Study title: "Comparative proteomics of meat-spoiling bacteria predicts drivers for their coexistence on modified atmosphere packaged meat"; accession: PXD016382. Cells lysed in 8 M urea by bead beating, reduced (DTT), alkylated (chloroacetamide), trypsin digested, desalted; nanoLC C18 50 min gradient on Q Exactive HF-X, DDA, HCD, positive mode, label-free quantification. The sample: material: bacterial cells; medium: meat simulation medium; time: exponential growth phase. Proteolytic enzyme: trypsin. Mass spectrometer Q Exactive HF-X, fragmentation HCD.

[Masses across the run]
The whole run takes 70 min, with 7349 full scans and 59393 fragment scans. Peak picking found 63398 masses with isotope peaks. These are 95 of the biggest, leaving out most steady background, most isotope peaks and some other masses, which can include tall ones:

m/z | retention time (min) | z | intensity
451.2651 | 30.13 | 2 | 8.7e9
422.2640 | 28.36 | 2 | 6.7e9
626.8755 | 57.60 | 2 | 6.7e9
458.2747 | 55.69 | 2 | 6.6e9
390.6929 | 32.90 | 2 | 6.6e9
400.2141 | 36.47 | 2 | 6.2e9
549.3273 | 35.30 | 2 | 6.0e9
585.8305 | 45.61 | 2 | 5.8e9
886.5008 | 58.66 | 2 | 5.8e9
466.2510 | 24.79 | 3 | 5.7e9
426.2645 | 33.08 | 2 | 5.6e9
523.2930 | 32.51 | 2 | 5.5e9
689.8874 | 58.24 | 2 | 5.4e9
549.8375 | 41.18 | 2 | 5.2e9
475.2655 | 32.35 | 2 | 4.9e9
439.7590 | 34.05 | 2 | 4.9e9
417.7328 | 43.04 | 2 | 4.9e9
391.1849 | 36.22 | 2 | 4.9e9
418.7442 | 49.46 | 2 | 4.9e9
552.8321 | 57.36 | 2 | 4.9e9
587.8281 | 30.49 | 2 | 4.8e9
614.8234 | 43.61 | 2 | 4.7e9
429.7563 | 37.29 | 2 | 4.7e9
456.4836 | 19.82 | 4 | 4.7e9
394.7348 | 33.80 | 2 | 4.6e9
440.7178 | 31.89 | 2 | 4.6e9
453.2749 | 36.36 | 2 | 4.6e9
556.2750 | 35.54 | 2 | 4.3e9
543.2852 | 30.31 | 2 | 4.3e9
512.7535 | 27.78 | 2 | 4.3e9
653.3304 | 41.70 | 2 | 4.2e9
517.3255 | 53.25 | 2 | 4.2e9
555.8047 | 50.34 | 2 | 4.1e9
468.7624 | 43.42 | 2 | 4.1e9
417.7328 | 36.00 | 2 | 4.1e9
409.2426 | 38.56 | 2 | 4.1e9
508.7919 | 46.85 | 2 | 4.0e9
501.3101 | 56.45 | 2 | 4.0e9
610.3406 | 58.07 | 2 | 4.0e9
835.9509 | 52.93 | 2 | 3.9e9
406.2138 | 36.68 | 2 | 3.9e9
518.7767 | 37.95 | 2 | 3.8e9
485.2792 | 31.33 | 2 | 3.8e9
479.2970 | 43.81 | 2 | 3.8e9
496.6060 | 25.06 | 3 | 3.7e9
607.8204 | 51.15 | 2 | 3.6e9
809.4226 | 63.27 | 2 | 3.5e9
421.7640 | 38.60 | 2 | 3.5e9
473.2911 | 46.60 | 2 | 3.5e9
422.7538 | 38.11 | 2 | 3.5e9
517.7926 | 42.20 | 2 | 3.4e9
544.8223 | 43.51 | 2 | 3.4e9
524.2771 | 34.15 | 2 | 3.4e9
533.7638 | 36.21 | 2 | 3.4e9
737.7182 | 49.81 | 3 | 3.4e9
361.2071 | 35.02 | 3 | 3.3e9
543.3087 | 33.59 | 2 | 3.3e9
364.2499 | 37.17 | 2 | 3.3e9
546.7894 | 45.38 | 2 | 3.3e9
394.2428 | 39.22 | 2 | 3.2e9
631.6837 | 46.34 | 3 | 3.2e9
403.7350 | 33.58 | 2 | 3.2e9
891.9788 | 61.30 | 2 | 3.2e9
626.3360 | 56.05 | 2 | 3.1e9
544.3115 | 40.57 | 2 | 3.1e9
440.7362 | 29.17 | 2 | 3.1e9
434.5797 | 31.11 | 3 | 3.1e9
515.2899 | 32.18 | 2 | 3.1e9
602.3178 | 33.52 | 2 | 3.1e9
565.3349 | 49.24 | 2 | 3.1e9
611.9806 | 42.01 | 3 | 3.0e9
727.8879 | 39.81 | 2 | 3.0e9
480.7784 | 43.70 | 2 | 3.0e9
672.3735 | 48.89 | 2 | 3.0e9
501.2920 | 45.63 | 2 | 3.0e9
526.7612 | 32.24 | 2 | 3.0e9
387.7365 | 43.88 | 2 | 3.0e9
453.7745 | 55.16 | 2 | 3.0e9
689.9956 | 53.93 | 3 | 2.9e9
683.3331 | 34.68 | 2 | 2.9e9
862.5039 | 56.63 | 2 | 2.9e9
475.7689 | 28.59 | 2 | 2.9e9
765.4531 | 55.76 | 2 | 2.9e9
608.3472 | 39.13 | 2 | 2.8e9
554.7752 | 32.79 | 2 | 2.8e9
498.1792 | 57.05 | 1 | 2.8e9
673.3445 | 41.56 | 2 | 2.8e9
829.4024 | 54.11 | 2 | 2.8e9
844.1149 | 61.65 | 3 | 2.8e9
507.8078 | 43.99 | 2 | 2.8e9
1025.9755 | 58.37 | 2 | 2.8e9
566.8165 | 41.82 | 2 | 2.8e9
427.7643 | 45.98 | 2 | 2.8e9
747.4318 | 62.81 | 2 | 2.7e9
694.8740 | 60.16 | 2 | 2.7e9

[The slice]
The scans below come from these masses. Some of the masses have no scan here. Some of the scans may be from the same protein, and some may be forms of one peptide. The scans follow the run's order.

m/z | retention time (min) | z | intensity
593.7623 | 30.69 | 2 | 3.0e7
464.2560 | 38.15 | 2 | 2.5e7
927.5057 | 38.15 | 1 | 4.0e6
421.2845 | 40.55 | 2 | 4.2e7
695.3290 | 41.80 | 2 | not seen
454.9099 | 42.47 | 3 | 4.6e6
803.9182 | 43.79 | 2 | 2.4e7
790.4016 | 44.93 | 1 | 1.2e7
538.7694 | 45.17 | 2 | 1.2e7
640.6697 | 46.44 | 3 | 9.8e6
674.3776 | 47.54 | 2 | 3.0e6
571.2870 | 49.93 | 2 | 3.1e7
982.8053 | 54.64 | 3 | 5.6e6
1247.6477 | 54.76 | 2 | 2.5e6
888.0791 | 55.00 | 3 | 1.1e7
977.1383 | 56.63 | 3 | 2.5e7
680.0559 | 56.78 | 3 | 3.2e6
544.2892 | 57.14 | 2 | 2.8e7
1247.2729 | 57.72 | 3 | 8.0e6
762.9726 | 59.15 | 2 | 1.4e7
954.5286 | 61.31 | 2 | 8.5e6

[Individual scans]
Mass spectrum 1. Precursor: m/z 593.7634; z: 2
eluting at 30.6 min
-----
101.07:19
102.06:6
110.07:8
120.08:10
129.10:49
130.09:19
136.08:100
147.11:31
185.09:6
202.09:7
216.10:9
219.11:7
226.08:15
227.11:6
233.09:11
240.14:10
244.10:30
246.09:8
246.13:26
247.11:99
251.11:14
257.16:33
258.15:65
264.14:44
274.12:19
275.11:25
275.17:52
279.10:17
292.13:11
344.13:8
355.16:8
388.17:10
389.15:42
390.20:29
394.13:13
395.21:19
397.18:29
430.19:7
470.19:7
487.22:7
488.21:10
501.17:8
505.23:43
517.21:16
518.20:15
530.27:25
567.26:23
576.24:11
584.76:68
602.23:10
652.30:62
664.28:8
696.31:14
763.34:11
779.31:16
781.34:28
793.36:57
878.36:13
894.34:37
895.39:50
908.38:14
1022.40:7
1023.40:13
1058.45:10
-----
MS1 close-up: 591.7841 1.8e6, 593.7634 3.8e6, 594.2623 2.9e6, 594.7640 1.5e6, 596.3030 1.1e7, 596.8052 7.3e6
Fragment matches: y1 +K (147.11), y2 +Q (275.17), y3 +D (390.20), y4 +D (505.23), y5 +F (652.30), y6 +E (781.34), y7 +N (895.39), y8 +Y (1058.45), b2 +QY (292.13), y1-H2O (129.10), y1-NH3 (130.09), y2-H2O (257.16), y2-NH3 (258.15), y4-H2O (487.22), y4-NH3 (488.21), y6-H2O (763.34), y7-NH3 (878.36), b2-H2O (274.12), b2-NH3 (275.11), b3-H2O (388.17), b3-NH3 (389.15), b4-H2O (517.21), b4-NH3 (518.20), b5-H2O (664.28), b6-H2O (779.31), b7-H2O (894.34), b8-H2O (1022.40), a1 (101.07), a2 (264.14), parent-H2O^2 (584.76), int(NE-CO) (216.10), int(NE-H2O) (226.08), int(NE) (244.10), E immonium (102.06), F immonium (120.08), Y immonium (136.08)
First choice: QYNEFDDQK, almost certain
Likely also present: YDDPEGDYGR [z=2] - b2 (279.10), b3 (394.13), y3 (395.21), y5 (567.26), y6 (696.31), y7 (793.36), y8 (908.38)

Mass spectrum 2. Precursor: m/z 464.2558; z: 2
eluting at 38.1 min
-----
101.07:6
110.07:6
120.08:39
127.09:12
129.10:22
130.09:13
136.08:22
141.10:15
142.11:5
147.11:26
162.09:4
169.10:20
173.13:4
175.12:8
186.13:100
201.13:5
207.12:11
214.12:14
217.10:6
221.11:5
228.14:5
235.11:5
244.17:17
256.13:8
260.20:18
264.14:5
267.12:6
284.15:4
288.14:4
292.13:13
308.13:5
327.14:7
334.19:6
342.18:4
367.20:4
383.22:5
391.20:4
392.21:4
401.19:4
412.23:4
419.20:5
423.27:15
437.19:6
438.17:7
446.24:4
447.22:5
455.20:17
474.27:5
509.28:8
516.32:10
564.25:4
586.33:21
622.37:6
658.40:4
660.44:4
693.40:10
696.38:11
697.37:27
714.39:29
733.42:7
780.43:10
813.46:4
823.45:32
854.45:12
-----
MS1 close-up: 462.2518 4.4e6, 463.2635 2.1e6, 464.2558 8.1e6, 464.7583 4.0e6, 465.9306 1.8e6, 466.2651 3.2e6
Fragment matches: y1 +K (147.11), y2 +L (260.20), y3 +Y (423.27), y4 +Y (586.33), y5 +Q (714.39), y6 +V (813.46), b2 +NV (214.12), b3 +Q (342.18), y1-H2O (129.10), y1-NH3 (130.09), y5-NH3 (697.37), a2 (186.13), int(VQY) (391.20), int(QYY) (455.20), Q immonium (101.07), Y immonium (136.08)
First choice: NVQYYLK, almost certain

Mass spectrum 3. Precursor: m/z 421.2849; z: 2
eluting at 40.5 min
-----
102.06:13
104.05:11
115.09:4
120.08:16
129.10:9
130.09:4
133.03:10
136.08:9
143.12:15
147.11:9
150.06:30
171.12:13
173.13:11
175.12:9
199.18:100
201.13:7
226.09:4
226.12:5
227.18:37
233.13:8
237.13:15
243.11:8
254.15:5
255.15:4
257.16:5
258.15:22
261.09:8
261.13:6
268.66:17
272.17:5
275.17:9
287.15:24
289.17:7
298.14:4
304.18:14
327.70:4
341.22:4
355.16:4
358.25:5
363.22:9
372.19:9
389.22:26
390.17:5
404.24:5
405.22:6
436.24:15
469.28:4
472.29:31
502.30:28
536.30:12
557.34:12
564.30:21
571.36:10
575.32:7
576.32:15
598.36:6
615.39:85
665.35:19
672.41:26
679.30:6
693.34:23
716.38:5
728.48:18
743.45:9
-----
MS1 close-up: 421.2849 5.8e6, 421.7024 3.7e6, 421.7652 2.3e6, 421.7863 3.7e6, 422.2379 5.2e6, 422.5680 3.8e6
Fragment matches: y1 +K (147.11), y2 +Q (275.17), y3 +N (389.22), y4 +L (502.30), y5 +I (615.39), y6 +I (728.48), b2 +II (227.18), y1-H2O (129.10), y1-NH3 (130.09), y2-H2O (257.16), y2-NH3 (258.15), y3-NH3 (372.19), y5-NH3 (598.36), a2 (199.18), int(ILN) (341.22), int(ILNQ) (469.28)
First choice: IIILNQK, almost certain
Likely also present: VATVSLPR [z=2] - b2 (171.12), y1 (175.12), y4 (472.29), y5 (571.36), y6 (672.41), y7 (743.45)

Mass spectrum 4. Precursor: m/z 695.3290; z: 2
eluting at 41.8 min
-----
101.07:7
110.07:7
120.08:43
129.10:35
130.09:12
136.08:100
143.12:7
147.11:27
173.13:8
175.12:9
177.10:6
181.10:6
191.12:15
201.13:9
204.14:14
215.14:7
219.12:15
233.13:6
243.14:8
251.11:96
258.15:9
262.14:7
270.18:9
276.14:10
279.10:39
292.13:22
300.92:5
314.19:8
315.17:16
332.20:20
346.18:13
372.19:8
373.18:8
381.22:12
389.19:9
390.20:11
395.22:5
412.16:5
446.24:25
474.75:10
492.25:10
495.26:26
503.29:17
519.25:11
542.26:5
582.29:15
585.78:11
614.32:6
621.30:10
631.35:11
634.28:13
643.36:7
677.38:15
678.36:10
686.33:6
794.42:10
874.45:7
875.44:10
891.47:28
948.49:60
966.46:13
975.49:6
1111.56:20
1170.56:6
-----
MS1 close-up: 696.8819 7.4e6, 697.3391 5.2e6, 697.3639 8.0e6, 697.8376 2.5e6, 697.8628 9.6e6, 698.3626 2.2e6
Fragment matches: y1 +K (147.11), y2 +D (262.14), y3 +Q (390.20), y4 +I (503.29), y5 +Q (631.35), y6 +Y (794.42), y7 +P (891.47), y7^2 (446.24), y8 +G (948.49), y8^2 (474.75), y9 +Y (1111.56), b2 +DY (279.10), y1-H2O (129.10), y1-NH3 (130.09), y3-H2O (372.19), y3-NH3 (373.18), y5-NH3 (614.32), y7-NH3 (874.45), a2 (251.11), parent-H2O^2 (686.33), int(YQ) (292.13), Q immonium (101.07), Y immonium (136.08)
First choice: DYYGPYQIQDK, almost certain

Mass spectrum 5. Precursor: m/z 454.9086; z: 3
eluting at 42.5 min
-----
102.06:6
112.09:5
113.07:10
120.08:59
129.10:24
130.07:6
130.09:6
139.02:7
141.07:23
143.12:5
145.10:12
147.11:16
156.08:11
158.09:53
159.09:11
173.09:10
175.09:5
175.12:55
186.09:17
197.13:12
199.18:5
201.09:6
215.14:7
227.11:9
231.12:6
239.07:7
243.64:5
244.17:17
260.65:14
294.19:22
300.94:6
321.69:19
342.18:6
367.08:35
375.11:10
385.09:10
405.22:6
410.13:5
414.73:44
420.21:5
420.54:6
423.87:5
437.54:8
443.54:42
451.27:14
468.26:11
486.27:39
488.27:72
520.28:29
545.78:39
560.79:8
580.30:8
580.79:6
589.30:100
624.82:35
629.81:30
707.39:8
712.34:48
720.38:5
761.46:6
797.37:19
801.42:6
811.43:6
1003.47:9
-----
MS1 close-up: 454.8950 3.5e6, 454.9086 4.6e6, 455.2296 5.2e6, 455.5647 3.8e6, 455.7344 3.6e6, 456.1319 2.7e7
Fragment matches: y1 +K (147.11), y2 +F (294.19), y4 +PE (520.28), y4^2 (260.65), y9^2 (560.79), b4 (486.27), b4^2 (243.64), y1-H2O (129.10), y1-NH3 (130.09), y3-H2O (405.22), b4-H2O (468.26), b6-H2O (712.34), a1 (102.06), a2 (215.14), R-NH3 immonium (112.09), F immonium (120.08)
First choice: ELSREDLPEFK, almost certain

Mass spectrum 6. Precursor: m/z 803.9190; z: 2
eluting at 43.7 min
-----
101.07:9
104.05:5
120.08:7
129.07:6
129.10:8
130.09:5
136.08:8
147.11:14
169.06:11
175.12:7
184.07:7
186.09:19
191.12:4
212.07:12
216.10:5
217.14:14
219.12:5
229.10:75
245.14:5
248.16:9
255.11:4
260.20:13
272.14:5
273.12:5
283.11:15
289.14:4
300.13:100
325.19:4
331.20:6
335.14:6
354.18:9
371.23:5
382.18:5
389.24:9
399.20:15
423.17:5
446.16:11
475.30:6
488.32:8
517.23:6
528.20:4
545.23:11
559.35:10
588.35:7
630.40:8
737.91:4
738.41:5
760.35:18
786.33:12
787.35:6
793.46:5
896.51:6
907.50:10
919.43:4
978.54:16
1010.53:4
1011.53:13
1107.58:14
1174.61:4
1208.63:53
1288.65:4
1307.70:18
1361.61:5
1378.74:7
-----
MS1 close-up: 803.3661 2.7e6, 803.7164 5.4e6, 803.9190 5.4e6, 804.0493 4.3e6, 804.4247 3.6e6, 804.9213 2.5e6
Fragment matches: y1 +K (147.11), y2 +I (260.20), y3 +E (389.24), y4 +V (488.32), y5 +A (559.35), y6 +A (630.40), y7 +Y (793.46), y8 +N (907.50), y9 +A (978.54), y10 +E (1107.58), y11 +T (1208.63), y12 +V (1307.70), y13 +A (1378.74), b2 +NN (229.10), b3 +A (300.13), b4 +V (399.20), y1-H2O (129.10), y1-NH3 (130.09), y3-H2O (371.23), b2-NH3 (212.07), b3-NH3 (283.11), b4-NH3 (382.18), a3 (272.14), int(NA) (186.09), Y immonium (136.08)
First choice: NNAVTEANYAAVEIK, almost certain

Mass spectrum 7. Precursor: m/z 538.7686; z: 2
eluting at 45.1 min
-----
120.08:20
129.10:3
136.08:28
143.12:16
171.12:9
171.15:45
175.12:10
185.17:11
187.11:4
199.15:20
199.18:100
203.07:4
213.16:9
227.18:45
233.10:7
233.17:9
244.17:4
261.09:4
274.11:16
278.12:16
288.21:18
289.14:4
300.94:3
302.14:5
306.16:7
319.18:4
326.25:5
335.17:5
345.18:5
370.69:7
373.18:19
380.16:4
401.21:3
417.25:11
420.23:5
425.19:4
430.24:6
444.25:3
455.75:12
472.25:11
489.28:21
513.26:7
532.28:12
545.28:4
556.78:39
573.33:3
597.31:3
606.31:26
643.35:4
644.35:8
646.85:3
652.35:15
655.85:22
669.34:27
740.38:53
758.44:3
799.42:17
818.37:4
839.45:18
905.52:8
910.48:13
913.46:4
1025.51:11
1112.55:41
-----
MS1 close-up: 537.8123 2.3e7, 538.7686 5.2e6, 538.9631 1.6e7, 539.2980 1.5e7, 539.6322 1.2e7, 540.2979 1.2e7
Fragment matches: y1 +R (175.12), y3 +SG (319.18), y5 +GI (489.28), y6 +Y (652.35), y7 +F (799.42), y8 +N (913.46), b2 +YN (278.12), b3 +F (425.19), b2-NH3 (261.09), F immonium (120.08), Y immonium (136.08)
First choice: YNFYGISGR, highly likely

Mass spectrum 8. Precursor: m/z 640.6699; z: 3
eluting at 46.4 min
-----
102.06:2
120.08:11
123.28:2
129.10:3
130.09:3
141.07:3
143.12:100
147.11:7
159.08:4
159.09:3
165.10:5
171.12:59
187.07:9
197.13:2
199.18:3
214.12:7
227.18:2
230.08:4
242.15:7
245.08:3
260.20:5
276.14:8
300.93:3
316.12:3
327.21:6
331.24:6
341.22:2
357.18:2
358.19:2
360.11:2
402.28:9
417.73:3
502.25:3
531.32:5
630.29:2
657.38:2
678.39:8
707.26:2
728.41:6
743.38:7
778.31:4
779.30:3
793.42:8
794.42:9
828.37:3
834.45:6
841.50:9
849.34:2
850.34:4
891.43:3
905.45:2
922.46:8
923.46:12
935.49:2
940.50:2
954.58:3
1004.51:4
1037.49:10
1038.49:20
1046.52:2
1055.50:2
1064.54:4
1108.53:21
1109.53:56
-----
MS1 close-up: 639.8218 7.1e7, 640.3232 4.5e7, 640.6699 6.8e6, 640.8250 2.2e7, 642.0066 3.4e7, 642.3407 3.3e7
Fragment matches: y1 +K (147.11), y2 +L (260.20), y7 (834.45), y7^2 (417.73), y8 +T (935.49), y9 +E (1064.54), b6 (630.29), b7 +L (743.38), y1-H2O (129.10), y1-NH3 (130.09), y9-H2O (1046.52), E immonium (102.06), F immonium (120.08)
First choice: TDNKGNLIETPNDTFLK, highly likely
Likely also present: AVADEDFEAALK [z=2] - b2 (171.12), b3 (242.15), y3 (331.24), b4 (357.18), y4 (402.28), y5 (531.32), y6 (678.39), y7 (793.42), y8 (922.46), y9 (1037.49), y10 (1108.53)

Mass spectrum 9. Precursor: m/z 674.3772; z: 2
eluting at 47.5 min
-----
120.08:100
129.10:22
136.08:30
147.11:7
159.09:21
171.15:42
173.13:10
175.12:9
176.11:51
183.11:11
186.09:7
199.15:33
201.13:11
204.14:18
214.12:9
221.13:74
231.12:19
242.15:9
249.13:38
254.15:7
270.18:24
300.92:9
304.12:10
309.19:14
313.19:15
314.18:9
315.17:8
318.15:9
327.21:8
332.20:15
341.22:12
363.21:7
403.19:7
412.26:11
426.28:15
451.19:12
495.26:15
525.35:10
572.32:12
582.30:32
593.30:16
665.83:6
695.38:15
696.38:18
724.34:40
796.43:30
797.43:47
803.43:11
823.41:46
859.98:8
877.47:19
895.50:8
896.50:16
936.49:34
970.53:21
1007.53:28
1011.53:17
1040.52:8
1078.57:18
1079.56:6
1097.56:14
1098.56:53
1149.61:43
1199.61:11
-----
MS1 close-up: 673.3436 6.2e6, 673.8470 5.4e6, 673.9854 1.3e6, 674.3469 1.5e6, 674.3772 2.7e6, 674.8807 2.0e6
Fragment matches: y1 +R (175.12), y3 +ST (363.21), y5 +TE (593.30), y6 +M (724.34), y7 +V (823.41), y8 +L (936.49), y9 +A (1007.53), y10 +A (1078.57), y11 +A (1149.61), b2 +VV (199.15), b3 +A (270.18), b4 +A (341.22), b5 +A (412.26), b6 +L (525.35), y9-H2O^2 (495.26), a2 (171.15), int(AAA) (214.12), int(VAA) (242.15), int(VAAA) (313.19), int(AAAL) (327.21)
First choice: VVAAALVMTESTR, almost certain
Likely also present: FTSDVTLSYQGK [z=2] - y1 (147.11), y2 (204.14), b2 (249.13), y3 (332.20), b4 (451.19), y5 (582.30), y6 (695.38), y7 (796.43), y8 (895.50), y10 (1097.56)

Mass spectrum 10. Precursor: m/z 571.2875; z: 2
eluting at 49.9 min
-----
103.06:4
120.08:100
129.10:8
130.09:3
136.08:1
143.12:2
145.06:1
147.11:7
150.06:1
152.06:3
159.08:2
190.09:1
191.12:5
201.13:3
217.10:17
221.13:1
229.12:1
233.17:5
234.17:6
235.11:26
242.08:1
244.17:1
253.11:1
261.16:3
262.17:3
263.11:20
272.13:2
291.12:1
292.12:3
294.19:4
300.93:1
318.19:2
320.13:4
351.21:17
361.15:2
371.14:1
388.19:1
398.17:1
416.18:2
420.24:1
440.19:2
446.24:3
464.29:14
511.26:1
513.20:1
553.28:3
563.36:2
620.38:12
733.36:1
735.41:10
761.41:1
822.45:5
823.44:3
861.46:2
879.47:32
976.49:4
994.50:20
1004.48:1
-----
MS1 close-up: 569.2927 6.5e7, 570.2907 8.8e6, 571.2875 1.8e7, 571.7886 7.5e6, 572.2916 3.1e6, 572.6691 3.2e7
Fragment matches: y1 +K (147.11), y2 +F (294.19), y3 +G (351.21), y4 +L (464.29), y5 +V (563.36), y6 +G (620.38), y7 +D (735.41), y8 +S (822.45), y9 +G (879.47), y10 +D (994.50), b2 +FD (263.11), b3 +G (320.13), y1-H2O (129.10), y1-NH3 (130.09), y9-H2O (861.46), y10-H2O (976.49), a2 (235.11), int(GS) (145.06), int(DGV) (272.13), int(LGF) (318.19), F immonium (120.08)
First choice: FDGSDGVLGFK, almost certain

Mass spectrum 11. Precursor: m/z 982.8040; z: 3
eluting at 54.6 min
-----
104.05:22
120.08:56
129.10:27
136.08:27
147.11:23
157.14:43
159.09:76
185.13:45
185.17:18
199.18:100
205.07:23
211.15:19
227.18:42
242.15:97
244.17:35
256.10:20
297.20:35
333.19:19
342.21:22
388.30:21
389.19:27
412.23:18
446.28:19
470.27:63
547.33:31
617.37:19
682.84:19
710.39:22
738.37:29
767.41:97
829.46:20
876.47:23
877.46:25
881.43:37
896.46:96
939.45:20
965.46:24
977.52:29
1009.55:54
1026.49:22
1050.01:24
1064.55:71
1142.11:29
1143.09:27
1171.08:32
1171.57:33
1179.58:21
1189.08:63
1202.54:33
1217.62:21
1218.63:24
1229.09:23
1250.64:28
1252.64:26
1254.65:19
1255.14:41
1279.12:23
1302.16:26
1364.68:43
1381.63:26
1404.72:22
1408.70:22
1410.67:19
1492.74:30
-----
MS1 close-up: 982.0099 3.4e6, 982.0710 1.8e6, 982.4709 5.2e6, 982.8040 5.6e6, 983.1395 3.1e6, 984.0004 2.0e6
Fragment matches: y1 +K (147.11), y3 +LK (388.30), y5 +ND (617.37), y7 +MQ (876.47), y8 +T (977.52), y9 +S (1064.55), y10 +W (1250.64), y11 +N (1364.68), y11^2 (682.84), y12 +Q (1492.74), y18^2 (1050.01), y21^2 +GGQ (1171.08), y23^2 +TD (1279.12), b2 +IA (185.13), b3 +G (242.15), b4 +M(ox) (389.19), y1-H2O (129.10), y12-NH3^2 (738.37), a2 (157.14), M immonium (104.05), F immonium (120.08), W immonium (159.09)
First choice: IAGM(ox)TDGGQSGAMFIQNWSTMQNDLKK selected as M+1, highly likely; IAGM(ox)TDGGQ(deam)SGAMFIQNWSTMQNDLKK, less likely
The 1 Da shift has two readings: isotope or deamidation.

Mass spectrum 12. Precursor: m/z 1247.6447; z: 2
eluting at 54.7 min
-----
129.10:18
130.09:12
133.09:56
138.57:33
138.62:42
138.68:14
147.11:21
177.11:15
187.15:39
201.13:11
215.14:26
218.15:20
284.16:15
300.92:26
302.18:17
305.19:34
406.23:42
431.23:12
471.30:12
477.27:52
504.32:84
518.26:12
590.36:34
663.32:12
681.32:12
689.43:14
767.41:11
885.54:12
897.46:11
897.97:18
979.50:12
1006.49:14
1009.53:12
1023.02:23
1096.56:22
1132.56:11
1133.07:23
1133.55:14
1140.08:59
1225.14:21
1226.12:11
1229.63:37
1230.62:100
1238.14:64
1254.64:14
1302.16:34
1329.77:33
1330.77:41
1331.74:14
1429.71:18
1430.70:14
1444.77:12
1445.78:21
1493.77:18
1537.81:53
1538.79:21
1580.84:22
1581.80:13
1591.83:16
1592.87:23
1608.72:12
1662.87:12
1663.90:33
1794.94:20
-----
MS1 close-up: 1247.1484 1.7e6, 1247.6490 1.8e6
Fragment matches: y1 +K (147.11), y2 +A (218.15), y3 +S (305.19), y4 +T (406.23), y5 +A (477.27), y6 +I (590.36), y7 +V (689.43), y9 +PV (885.54), y13 (1330.77), y14 +D (1445.78), y15 +F (1592.87), y16 +A (1663.90), y17 +M (1794.94), y17^2 (897.97), y18^2 +Y (979.50), y19^2 +S (1023.02), y20^2 +F (1096.56), y21^2 +S (1140.08), b2 +TI (215.14), b3 +S (302.18), b14 (1608.72), y1-H2O (129.10), y1-NH3 (130.09), y2-NH3 (201.13), b3-H2O (284.16), b4-H2O (431.23), b5-H2O (518.26), b6-H2O (681.32), a2 (187.15), parent-H2O^2 (1238.14)
First choice: TISFSYMAFDSSN(deam)RPVVIATSAK selected as M+1, highly likely

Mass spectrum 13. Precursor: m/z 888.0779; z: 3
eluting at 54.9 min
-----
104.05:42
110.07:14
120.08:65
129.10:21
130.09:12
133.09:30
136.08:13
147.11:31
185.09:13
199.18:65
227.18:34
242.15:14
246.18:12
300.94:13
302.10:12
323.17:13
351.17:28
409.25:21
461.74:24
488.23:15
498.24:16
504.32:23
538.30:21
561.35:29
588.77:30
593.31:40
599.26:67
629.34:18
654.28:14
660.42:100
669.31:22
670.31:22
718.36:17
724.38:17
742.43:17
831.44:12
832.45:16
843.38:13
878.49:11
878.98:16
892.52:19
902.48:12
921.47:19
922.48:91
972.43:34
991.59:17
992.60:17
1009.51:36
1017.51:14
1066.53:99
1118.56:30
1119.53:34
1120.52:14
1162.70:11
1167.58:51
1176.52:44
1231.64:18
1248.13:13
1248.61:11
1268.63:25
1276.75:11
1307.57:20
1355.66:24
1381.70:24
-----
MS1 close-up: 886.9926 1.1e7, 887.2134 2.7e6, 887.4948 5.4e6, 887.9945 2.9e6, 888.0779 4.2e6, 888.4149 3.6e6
Fragment matches: y1 +K (147.11), y2 +V (246.18), y3 +Y (409.25), y4 +E (538.30), y5 +W (724.38), y7 +PT (922.48), y7^2 (461.74), y8 +S (1009.51), y9 +G (1066.53), y10 +T (1167.58), y11 +T (1268.63), y12 +S (1355.66), b5 (599.26), b7 +PF (843.38), b8 +E (972.43), b10 +FG (1176.52), b10^2 (588.77), b11 +M (1307.57), b11^2 (654.28), y1-H2O (129.10), y1-NH3 (130.09), int(SP) (185.09), M immonium (104.05), H immonium (110.07), F immonium (120.08), Y immonium (136.08)
First choice: GFEHQPFEFGMSTTGSPTWEYVK, almost certain

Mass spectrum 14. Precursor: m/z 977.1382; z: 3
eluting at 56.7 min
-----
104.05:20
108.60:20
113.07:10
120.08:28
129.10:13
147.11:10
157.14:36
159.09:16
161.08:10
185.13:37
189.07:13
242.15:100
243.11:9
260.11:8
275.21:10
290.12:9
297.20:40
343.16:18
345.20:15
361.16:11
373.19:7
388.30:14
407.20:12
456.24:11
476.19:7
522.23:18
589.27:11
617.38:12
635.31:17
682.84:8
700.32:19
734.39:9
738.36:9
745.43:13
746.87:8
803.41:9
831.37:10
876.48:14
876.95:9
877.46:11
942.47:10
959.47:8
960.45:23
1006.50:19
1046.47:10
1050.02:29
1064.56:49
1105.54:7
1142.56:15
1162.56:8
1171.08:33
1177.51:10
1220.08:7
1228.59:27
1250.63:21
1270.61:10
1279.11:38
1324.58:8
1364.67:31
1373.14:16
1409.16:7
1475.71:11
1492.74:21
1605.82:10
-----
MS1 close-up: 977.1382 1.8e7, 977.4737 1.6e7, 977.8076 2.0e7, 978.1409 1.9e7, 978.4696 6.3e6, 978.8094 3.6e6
Fragment matches: y1 +K (147.11), y2 +K (275.21), y3 +L (388.30), y5 +ND (617.38), y6 +Q (745.43), y7 +M (876.48), y9 +ST (1064.56), y10 +W (1250.63), y11 +N (1364.67), y11^2 (682.84), y12 +Q (1492.74), y12^2 (746.87), y13 +I (1605.82), y13^2 (803.41), y14^2 +F (876.95), y15^2 +M (942.47), y17^2 +GA (1006.50), y18^2 +S (1050.02), y20^2 +GQ (1142.56), y21^2 +G (1171.08), y22^2 +D (1228.59), y23^2 +T (1279.11), y25^2 +GM (1373.14), b2 +IA (185.13), b3 +G (242.15), b4 +M (373.19), b6 +TD (589.27), b9 +GGQ (831.37), b12 +SGA (1046.47), b13 +M (1177.51), b14 +F (1324.58), y1-H2O (129.10), y12-NH3 (1475.71), y12-NH3^2 (738.36), y19-NH3^2 (1105.54), y21-NH3^2 (1162.56), y22-NH3^2 (1220.08), y23-NH3^2 (1270.61), a2 (157.14), a4 (345.20), int(GM-CO) (161.08), int(GM) (189.07), int(QN) (243.11), int(MQ) (260.11), int(GMT) (290.12), int(NDL) (343.16), int(TMQ) (361.16), M immonium (104.05), F immonium (120.08), W immonium (159.09)
First choice: IAGMTDGGQSGAMFIQNWSTMQNDLKK, almost certain

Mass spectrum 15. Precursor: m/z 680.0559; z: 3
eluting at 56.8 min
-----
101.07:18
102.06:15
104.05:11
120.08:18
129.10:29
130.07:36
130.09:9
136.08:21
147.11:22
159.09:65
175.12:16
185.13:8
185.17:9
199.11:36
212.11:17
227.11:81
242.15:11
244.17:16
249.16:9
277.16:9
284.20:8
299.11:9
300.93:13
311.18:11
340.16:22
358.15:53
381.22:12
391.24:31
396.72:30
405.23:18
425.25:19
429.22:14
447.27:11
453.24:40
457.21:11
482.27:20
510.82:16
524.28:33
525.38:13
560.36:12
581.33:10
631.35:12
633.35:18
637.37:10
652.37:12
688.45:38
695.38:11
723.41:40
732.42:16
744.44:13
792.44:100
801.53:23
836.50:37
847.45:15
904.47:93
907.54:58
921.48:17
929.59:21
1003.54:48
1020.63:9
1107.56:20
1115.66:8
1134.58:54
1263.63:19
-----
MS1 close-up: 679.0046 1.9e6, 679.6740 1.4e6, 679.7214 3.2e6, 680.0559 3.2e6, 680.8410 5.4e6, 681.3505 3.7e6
Fragment matches: y1 +K (147.11), y3 +YA (381.22), y4 +T (482.27), y5 +V (581.33), y6 +N (695.38), y7 +P (792.44), y7^2 (396.72), y8 +E (921.48), y9 +W (1107.56), b5 (525.38), b6 +Y (688.45), b7 +I (801.53), b8 +Q (929.59), b9 +W (1115.66), y1-H2O (129.10), y1-NH3 (130.09), int(LGI) (284.20), int(PNV) (311.18), int(GILY) (447.27), Q immonium (101.07), E immonium (102.06), Y immonium (136.08), W immonium (159.09)
First choice: KLGILYIQWEPNVTYAK selected as M+2, about even; KIGILYIQWEPNVTYAK selected as M+2, about even
Mass alone cannot separate the I and L versions.

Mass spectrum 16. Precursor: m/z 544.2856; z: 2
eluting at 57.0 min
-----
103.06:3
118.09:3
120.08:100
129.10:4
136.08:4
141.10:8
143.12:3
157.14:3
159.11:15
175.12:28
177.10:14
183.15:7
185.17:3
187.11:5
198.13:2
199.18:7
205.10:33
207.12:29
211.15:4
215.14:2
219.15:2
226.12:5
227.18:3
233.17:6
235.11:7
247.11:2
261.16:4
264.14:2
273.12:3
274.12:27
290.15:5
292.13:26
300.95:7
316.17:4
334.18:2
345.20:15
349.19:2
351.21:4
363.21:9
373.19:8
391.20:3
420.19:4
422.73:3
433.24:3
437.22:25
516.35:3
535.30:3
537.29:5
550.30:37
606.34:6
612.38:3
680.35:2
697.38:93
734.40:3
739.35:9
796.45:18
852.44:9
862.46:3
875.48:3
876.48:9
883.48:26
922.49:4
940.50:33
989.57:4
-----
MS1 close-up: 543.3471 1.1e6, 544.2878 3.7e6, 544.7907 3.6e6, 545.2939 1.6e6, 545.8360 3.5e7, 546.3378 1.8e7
Fragment matches: y1 +R (175.12), y2 +D (290.15), y3 +F (437.22), y4 +L (550.30), y5 +F (697.38), y5^2 (349.19), y6 +V (796.45), y7 +S (883.48), y8 +G (940.50), b2 +FG (205.10), b3 +S (292.13), b4 +V (391.20), y2-NH3 (273.12), y3-NH3 (420.19), y5-NH3 (680.35), y7-H2O^2 (433.24), y8-H2O (922.49), b3-H2O (274.12), b4-H2O (373.19), a2 (177.10), a3 (264.14), a4 (363.21), int(SV-CO) (159.11), int(SV) (187.11), int(FL-CO) (233.17), int(FL) (261.16), int(SVF-H2O) (316.17), int(SVF) (334.18), F immonium (120.08)
First choice: FGSVFLFDR, highly likely
Likely also present: SFISDWGFK [z=2] - b2 (235.11), y3 (351.21), y4 (537.29), y6 (739.35), y7 (852.44)

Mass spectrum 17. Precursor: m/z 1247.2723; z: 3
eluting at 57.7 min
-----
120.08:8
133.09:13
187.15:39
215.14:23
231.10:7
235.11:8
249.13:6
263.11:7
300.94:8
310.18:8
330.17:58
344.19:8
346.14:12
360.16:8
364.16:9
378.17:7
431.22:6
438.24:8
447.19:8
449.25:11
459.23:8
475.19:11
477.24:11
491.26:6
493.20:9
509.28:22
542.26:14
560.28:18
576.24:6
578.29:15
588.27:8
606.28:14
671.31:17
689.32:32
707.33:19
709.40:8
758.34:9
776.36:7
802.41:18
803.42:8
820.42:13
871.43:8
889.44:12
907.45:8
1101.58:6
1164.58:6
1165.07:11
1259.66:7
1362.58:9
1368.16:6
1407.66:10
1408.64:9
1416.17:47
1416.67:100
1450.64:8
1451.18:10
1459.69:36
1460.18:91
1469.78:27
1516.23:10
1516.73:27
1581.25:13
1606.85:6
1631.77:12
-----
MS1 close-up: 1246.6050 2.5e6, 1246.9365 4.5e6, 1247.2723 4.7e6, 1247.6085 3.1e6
Fragment matches: y2 +YK (310.18), y3 +Q (438.24), y4 +A (509.28), y6 +SI (709.40), y9 +YTQ (1101.58), y13 (1469.78), y14 +H (1606.85), y20^2 (1165.07), y24^2 (1416.67), y25^2 +S (1460.18), y26^2 +L (1516.73), y27^2 +E (1581.25), y28^2 +T (1631.77), b2 +TL (215.14), b3 +D (330.17), b4 +F (477.24), b5 +T (578.29), b6 +E (707.33), b7 +L (820.42), b8 +S (907.45), y24-H2O^2 (1407.66), y25-H2O^2 (1451.18), b4-H2O (459.23), b5-H2O (560.28), b6-H2O (689.32), b7-H2O (802.41), b8-H2O (889.44), a2 (187.15), a4 (449.25), int(DF-CO) (235.11), int(FT) (249.13), int(DF) (263.11), int(TEL) (344.19), int(DFT-H2O) (346.14), int(FTE-H2O) (360.16), int(DFT) (364.16), int(FTE) (378.17), int(TELS) (431.22), int(FTEL) (491.26), int(DFTE) (493.20), F immonium (120.08)
First choice: TLDFTELSPNEYTEFESQ(deam)HPLGTYTQSIAQYK selected as M+1, more likely than not; TLDFTELSPN(deam)EYTEFESQHPLGTYTQSIAQYK selected as M+1, less likely; TLDFTELSPNEYTEFESQHPLGTYTQSIAQYK selected as M+2, less likely
The 1 Da shift has two readings: isotope or deamidation.

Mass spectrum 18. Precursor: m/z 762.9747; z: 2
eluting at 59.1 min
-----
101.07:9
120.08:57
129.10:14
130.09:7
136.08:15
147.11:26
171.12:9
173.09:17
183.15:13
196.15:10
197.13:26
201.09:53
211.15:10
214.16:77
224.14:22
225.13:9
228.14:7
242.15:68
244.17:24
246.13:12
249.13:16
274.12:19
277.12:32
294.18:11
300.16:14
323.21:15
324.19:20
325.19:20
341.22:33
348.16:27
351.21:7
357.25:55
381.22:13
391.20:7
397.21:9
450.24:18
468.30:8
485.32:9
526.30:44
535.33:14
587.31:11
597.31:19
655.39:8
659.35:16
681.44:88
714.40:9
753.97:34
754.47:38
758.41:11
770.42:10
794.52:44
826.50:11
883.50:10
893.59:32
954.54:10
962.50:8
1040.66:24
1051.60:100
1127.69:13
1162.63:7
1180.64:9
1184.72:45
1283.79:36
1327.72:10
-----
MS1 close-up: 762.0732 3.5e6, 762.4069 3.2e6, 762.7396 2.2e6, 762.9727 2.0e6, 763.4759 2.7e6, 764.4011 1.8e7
Fragment matches: y1 +K (147.11), y3 +PI (357.25), y6 +PVQ (681.44), y7 +L (794.52), y8 +V (893.59), y9 +F (1040.66), y10 +S (1127.69), y11 +G (1184.72), y12 +V (1283.79), b2 +QL (242.15), b3 +V (341.22), y1-H2O (129.10), y1-NH3 (130.09), b2-H2O (224.14), b2-NH3 (225.13), b3-H2O (323.21), b3-NH3 (324.19), b4-NH3 (381.22), a1 (101.07), a2 (214.16), parent-H2O^2 (753.97), int(LP-CO) (183.15), int(PV) (197.13), int(LP) (211.15), int(VQ) (228.14), int(PVQ) (325.19), int(VGSF) (391.20), int(PVQPI) (535.33), F immonium (120.08), parent-H2O^2 isotope (754.47)
First choice: QLVGSFVLPVQPIK, almost certain

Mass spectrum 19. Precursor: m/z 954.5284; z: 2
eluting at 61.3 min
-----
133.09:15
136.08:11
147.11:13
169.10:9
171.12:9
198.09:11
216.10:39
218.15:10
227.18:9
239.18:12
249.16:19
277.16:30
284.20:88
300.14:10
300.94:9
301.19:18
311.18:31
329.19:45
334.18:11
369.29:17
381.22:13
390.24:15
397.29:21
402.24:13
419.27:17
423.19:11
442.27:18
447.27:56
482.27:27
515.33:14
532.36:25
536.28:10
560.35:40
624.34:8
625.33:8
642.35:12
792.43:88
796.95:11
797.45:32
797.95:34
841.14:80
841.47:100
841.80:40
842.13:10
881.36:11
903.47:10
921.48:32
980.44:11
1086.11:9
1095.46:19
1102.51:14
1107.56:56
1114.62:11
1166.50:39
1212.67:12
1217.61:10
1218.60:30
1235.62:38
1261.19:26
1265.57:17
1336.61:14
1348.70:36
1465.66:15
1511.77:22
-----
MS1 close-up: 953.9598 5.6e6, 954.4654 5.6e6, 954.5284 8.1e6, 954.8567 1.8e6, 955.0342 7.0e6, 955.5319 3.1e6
Fragment matches: y1 +K (147.11), y2 +A (218.15), y3 +Y (381.22), y4 +T (482.27), y7 +PNV (792.43), y8 +E (921.48), y9 +W (1107.56), y10 +Q (1235.62), y11 +I (1348.70), y12 +Y (1511.77), b2 +LG (171.12), b3 +I (284.20), b4 +L (397.29), b5 +Y (560.35), y8-H2O (903.47), y10-H2O (1217.61), y10-NH3 (1218.60), a4 (369.29), a5 (532.36), int(PNV) (311.18), int(ILY) (390.24), int(GILY) (447.27), Y immonium (136.08)
First choice: LGILYIQWEPNVTYAK, about even; IGILYIQWEPNVTYAK, about even
Mass alone cannot separate the I and L versions.
Likely also present: NTLIEAVADVDDDLM(ox)EK [z=2] - b2 (216.10), b3 (329.19), y3 (423.19), b4 (442.27), y4 (536.28), b6 (642.35), y7 (881.36), y8 (980.44), y9 (1095.46), y10 (1166.50), y11 (1265.57), y12 (1336.61)

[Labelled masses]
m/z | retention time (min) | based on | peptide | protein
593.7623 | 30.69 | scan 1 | QYNEFDDQK | Aminoacyltransferase FemA (A0A9Q3SXP4)
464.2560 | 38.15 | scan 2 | NVQYYLK | Aminoacyltransferase FemA (A0A9Q3SXP4)
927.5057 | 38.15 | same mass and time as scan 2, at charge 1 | NVQYYLK | Aminoacyltransferase FemA (A0A9Q3SXP4)
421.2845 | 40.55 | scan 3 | IIILNQK | Aminoacyltransferase FemA (A0A9Q3SXP4)
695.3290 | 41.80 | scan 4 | DYYGPYQIQDK | Aminoacyltransferase FemA (A0A9Q3SXP4)
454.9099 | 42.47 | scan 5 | ELSREDLPEFK | Aminoacyltransferase FemA (A0A9Q3SXP4)
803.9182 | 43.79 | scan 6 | NNAVTEANYAAVEIK | ATP-binding cassette domain-containing protein (A0A9Q3SYP0)
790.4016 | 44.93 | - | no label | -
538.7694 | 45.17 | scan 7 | YNFYGISGR | Aminoacyltransferase FemA (A0A9Q3SXP4)
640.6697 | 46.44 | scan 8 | TDNKGNLIETPNDTFLK | Aminoacyltransferase FemA (A0A9Q3SXP4)
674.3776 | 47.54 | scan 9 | VVAAALVMTESTR | Aminoacyltransferase FemA (A0A9Q3SXP4)
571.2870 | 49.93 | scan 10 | FDGSDGVLGFK | Aminoacyltransferase FemA (A0A9Q3SXP4)
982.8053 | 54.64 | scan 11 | IAGM(ox)TDGGQSGAMFIQNWSTMQNDLKK selected as M+1 | ATP-binding cassette domain-containing protein (A0A9Q3SYP0)
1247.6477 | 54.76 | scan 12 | TISFSYMAFDSSN(deam)RPVVIATSAK selected as M+1 | ATP-binding cassette domain-containing protein (A0A9Q3SYP0)
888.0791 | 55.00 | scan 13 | GFEHQPFEFGMSTTGSPTWEYVK | Aminoacyltransferase FemA (A0A9Q3SXP4)
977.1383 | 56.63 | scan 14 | IAGMTDGGQSGAMFIQNWSTMQNDLKK | ATP-binding cassette domain-containing protein (A0A9Q3SYP0)
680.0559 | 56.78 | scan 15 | KLGILYIQWEPNVTYAK selected as M+2 (I or L uncertain) | Aminoacyltransferase FemA (A0A9Q3SXP4)
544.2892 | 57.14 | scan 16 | FGSVFLFDR | Aminoacyltransferase FemA (A0A9Q3SXP4)
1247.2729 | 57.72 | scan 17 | TLDFTELSPNEYTEFESQ(deam)HPLGTYTQSIAQYK selected as M+1 (uncertain) | Aminoacyltransferase FemA (A0A9Q3SXP4)
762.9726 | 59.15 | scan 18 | QLVGSFVLPVQPIK | Aminoacyltransferase FemA (A0A9Q3SXP4)
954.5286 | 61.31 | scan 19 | LGILYIQWEPNVTYAK (I or L uncertain) | Aminoacyltransferase FemA (A0A9Q3SXP4)

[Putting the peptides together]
- Scans 1, 2, 3, 4, 5, 7, 8, 9, 10, 13, 15, 16, 17, 18 and 19: 15 peptides of Aminoacyltransferase FemA (C122C_0760, A0A9Q3SXP4). These scans cover residues 2-33, 53-74, 99-132, 138-160, 178-184, 195-205, 256-262, 282-290, 339-349, 362-381 and 390-403 of its 417 residues.
- Scans 6, 11, 12 and 14: 3 peptides of ATP-binding cassette domain-containing protein (C122C_0971, A0A9Q3SYP0). These scans cover residues 423-487 of its 660 residues.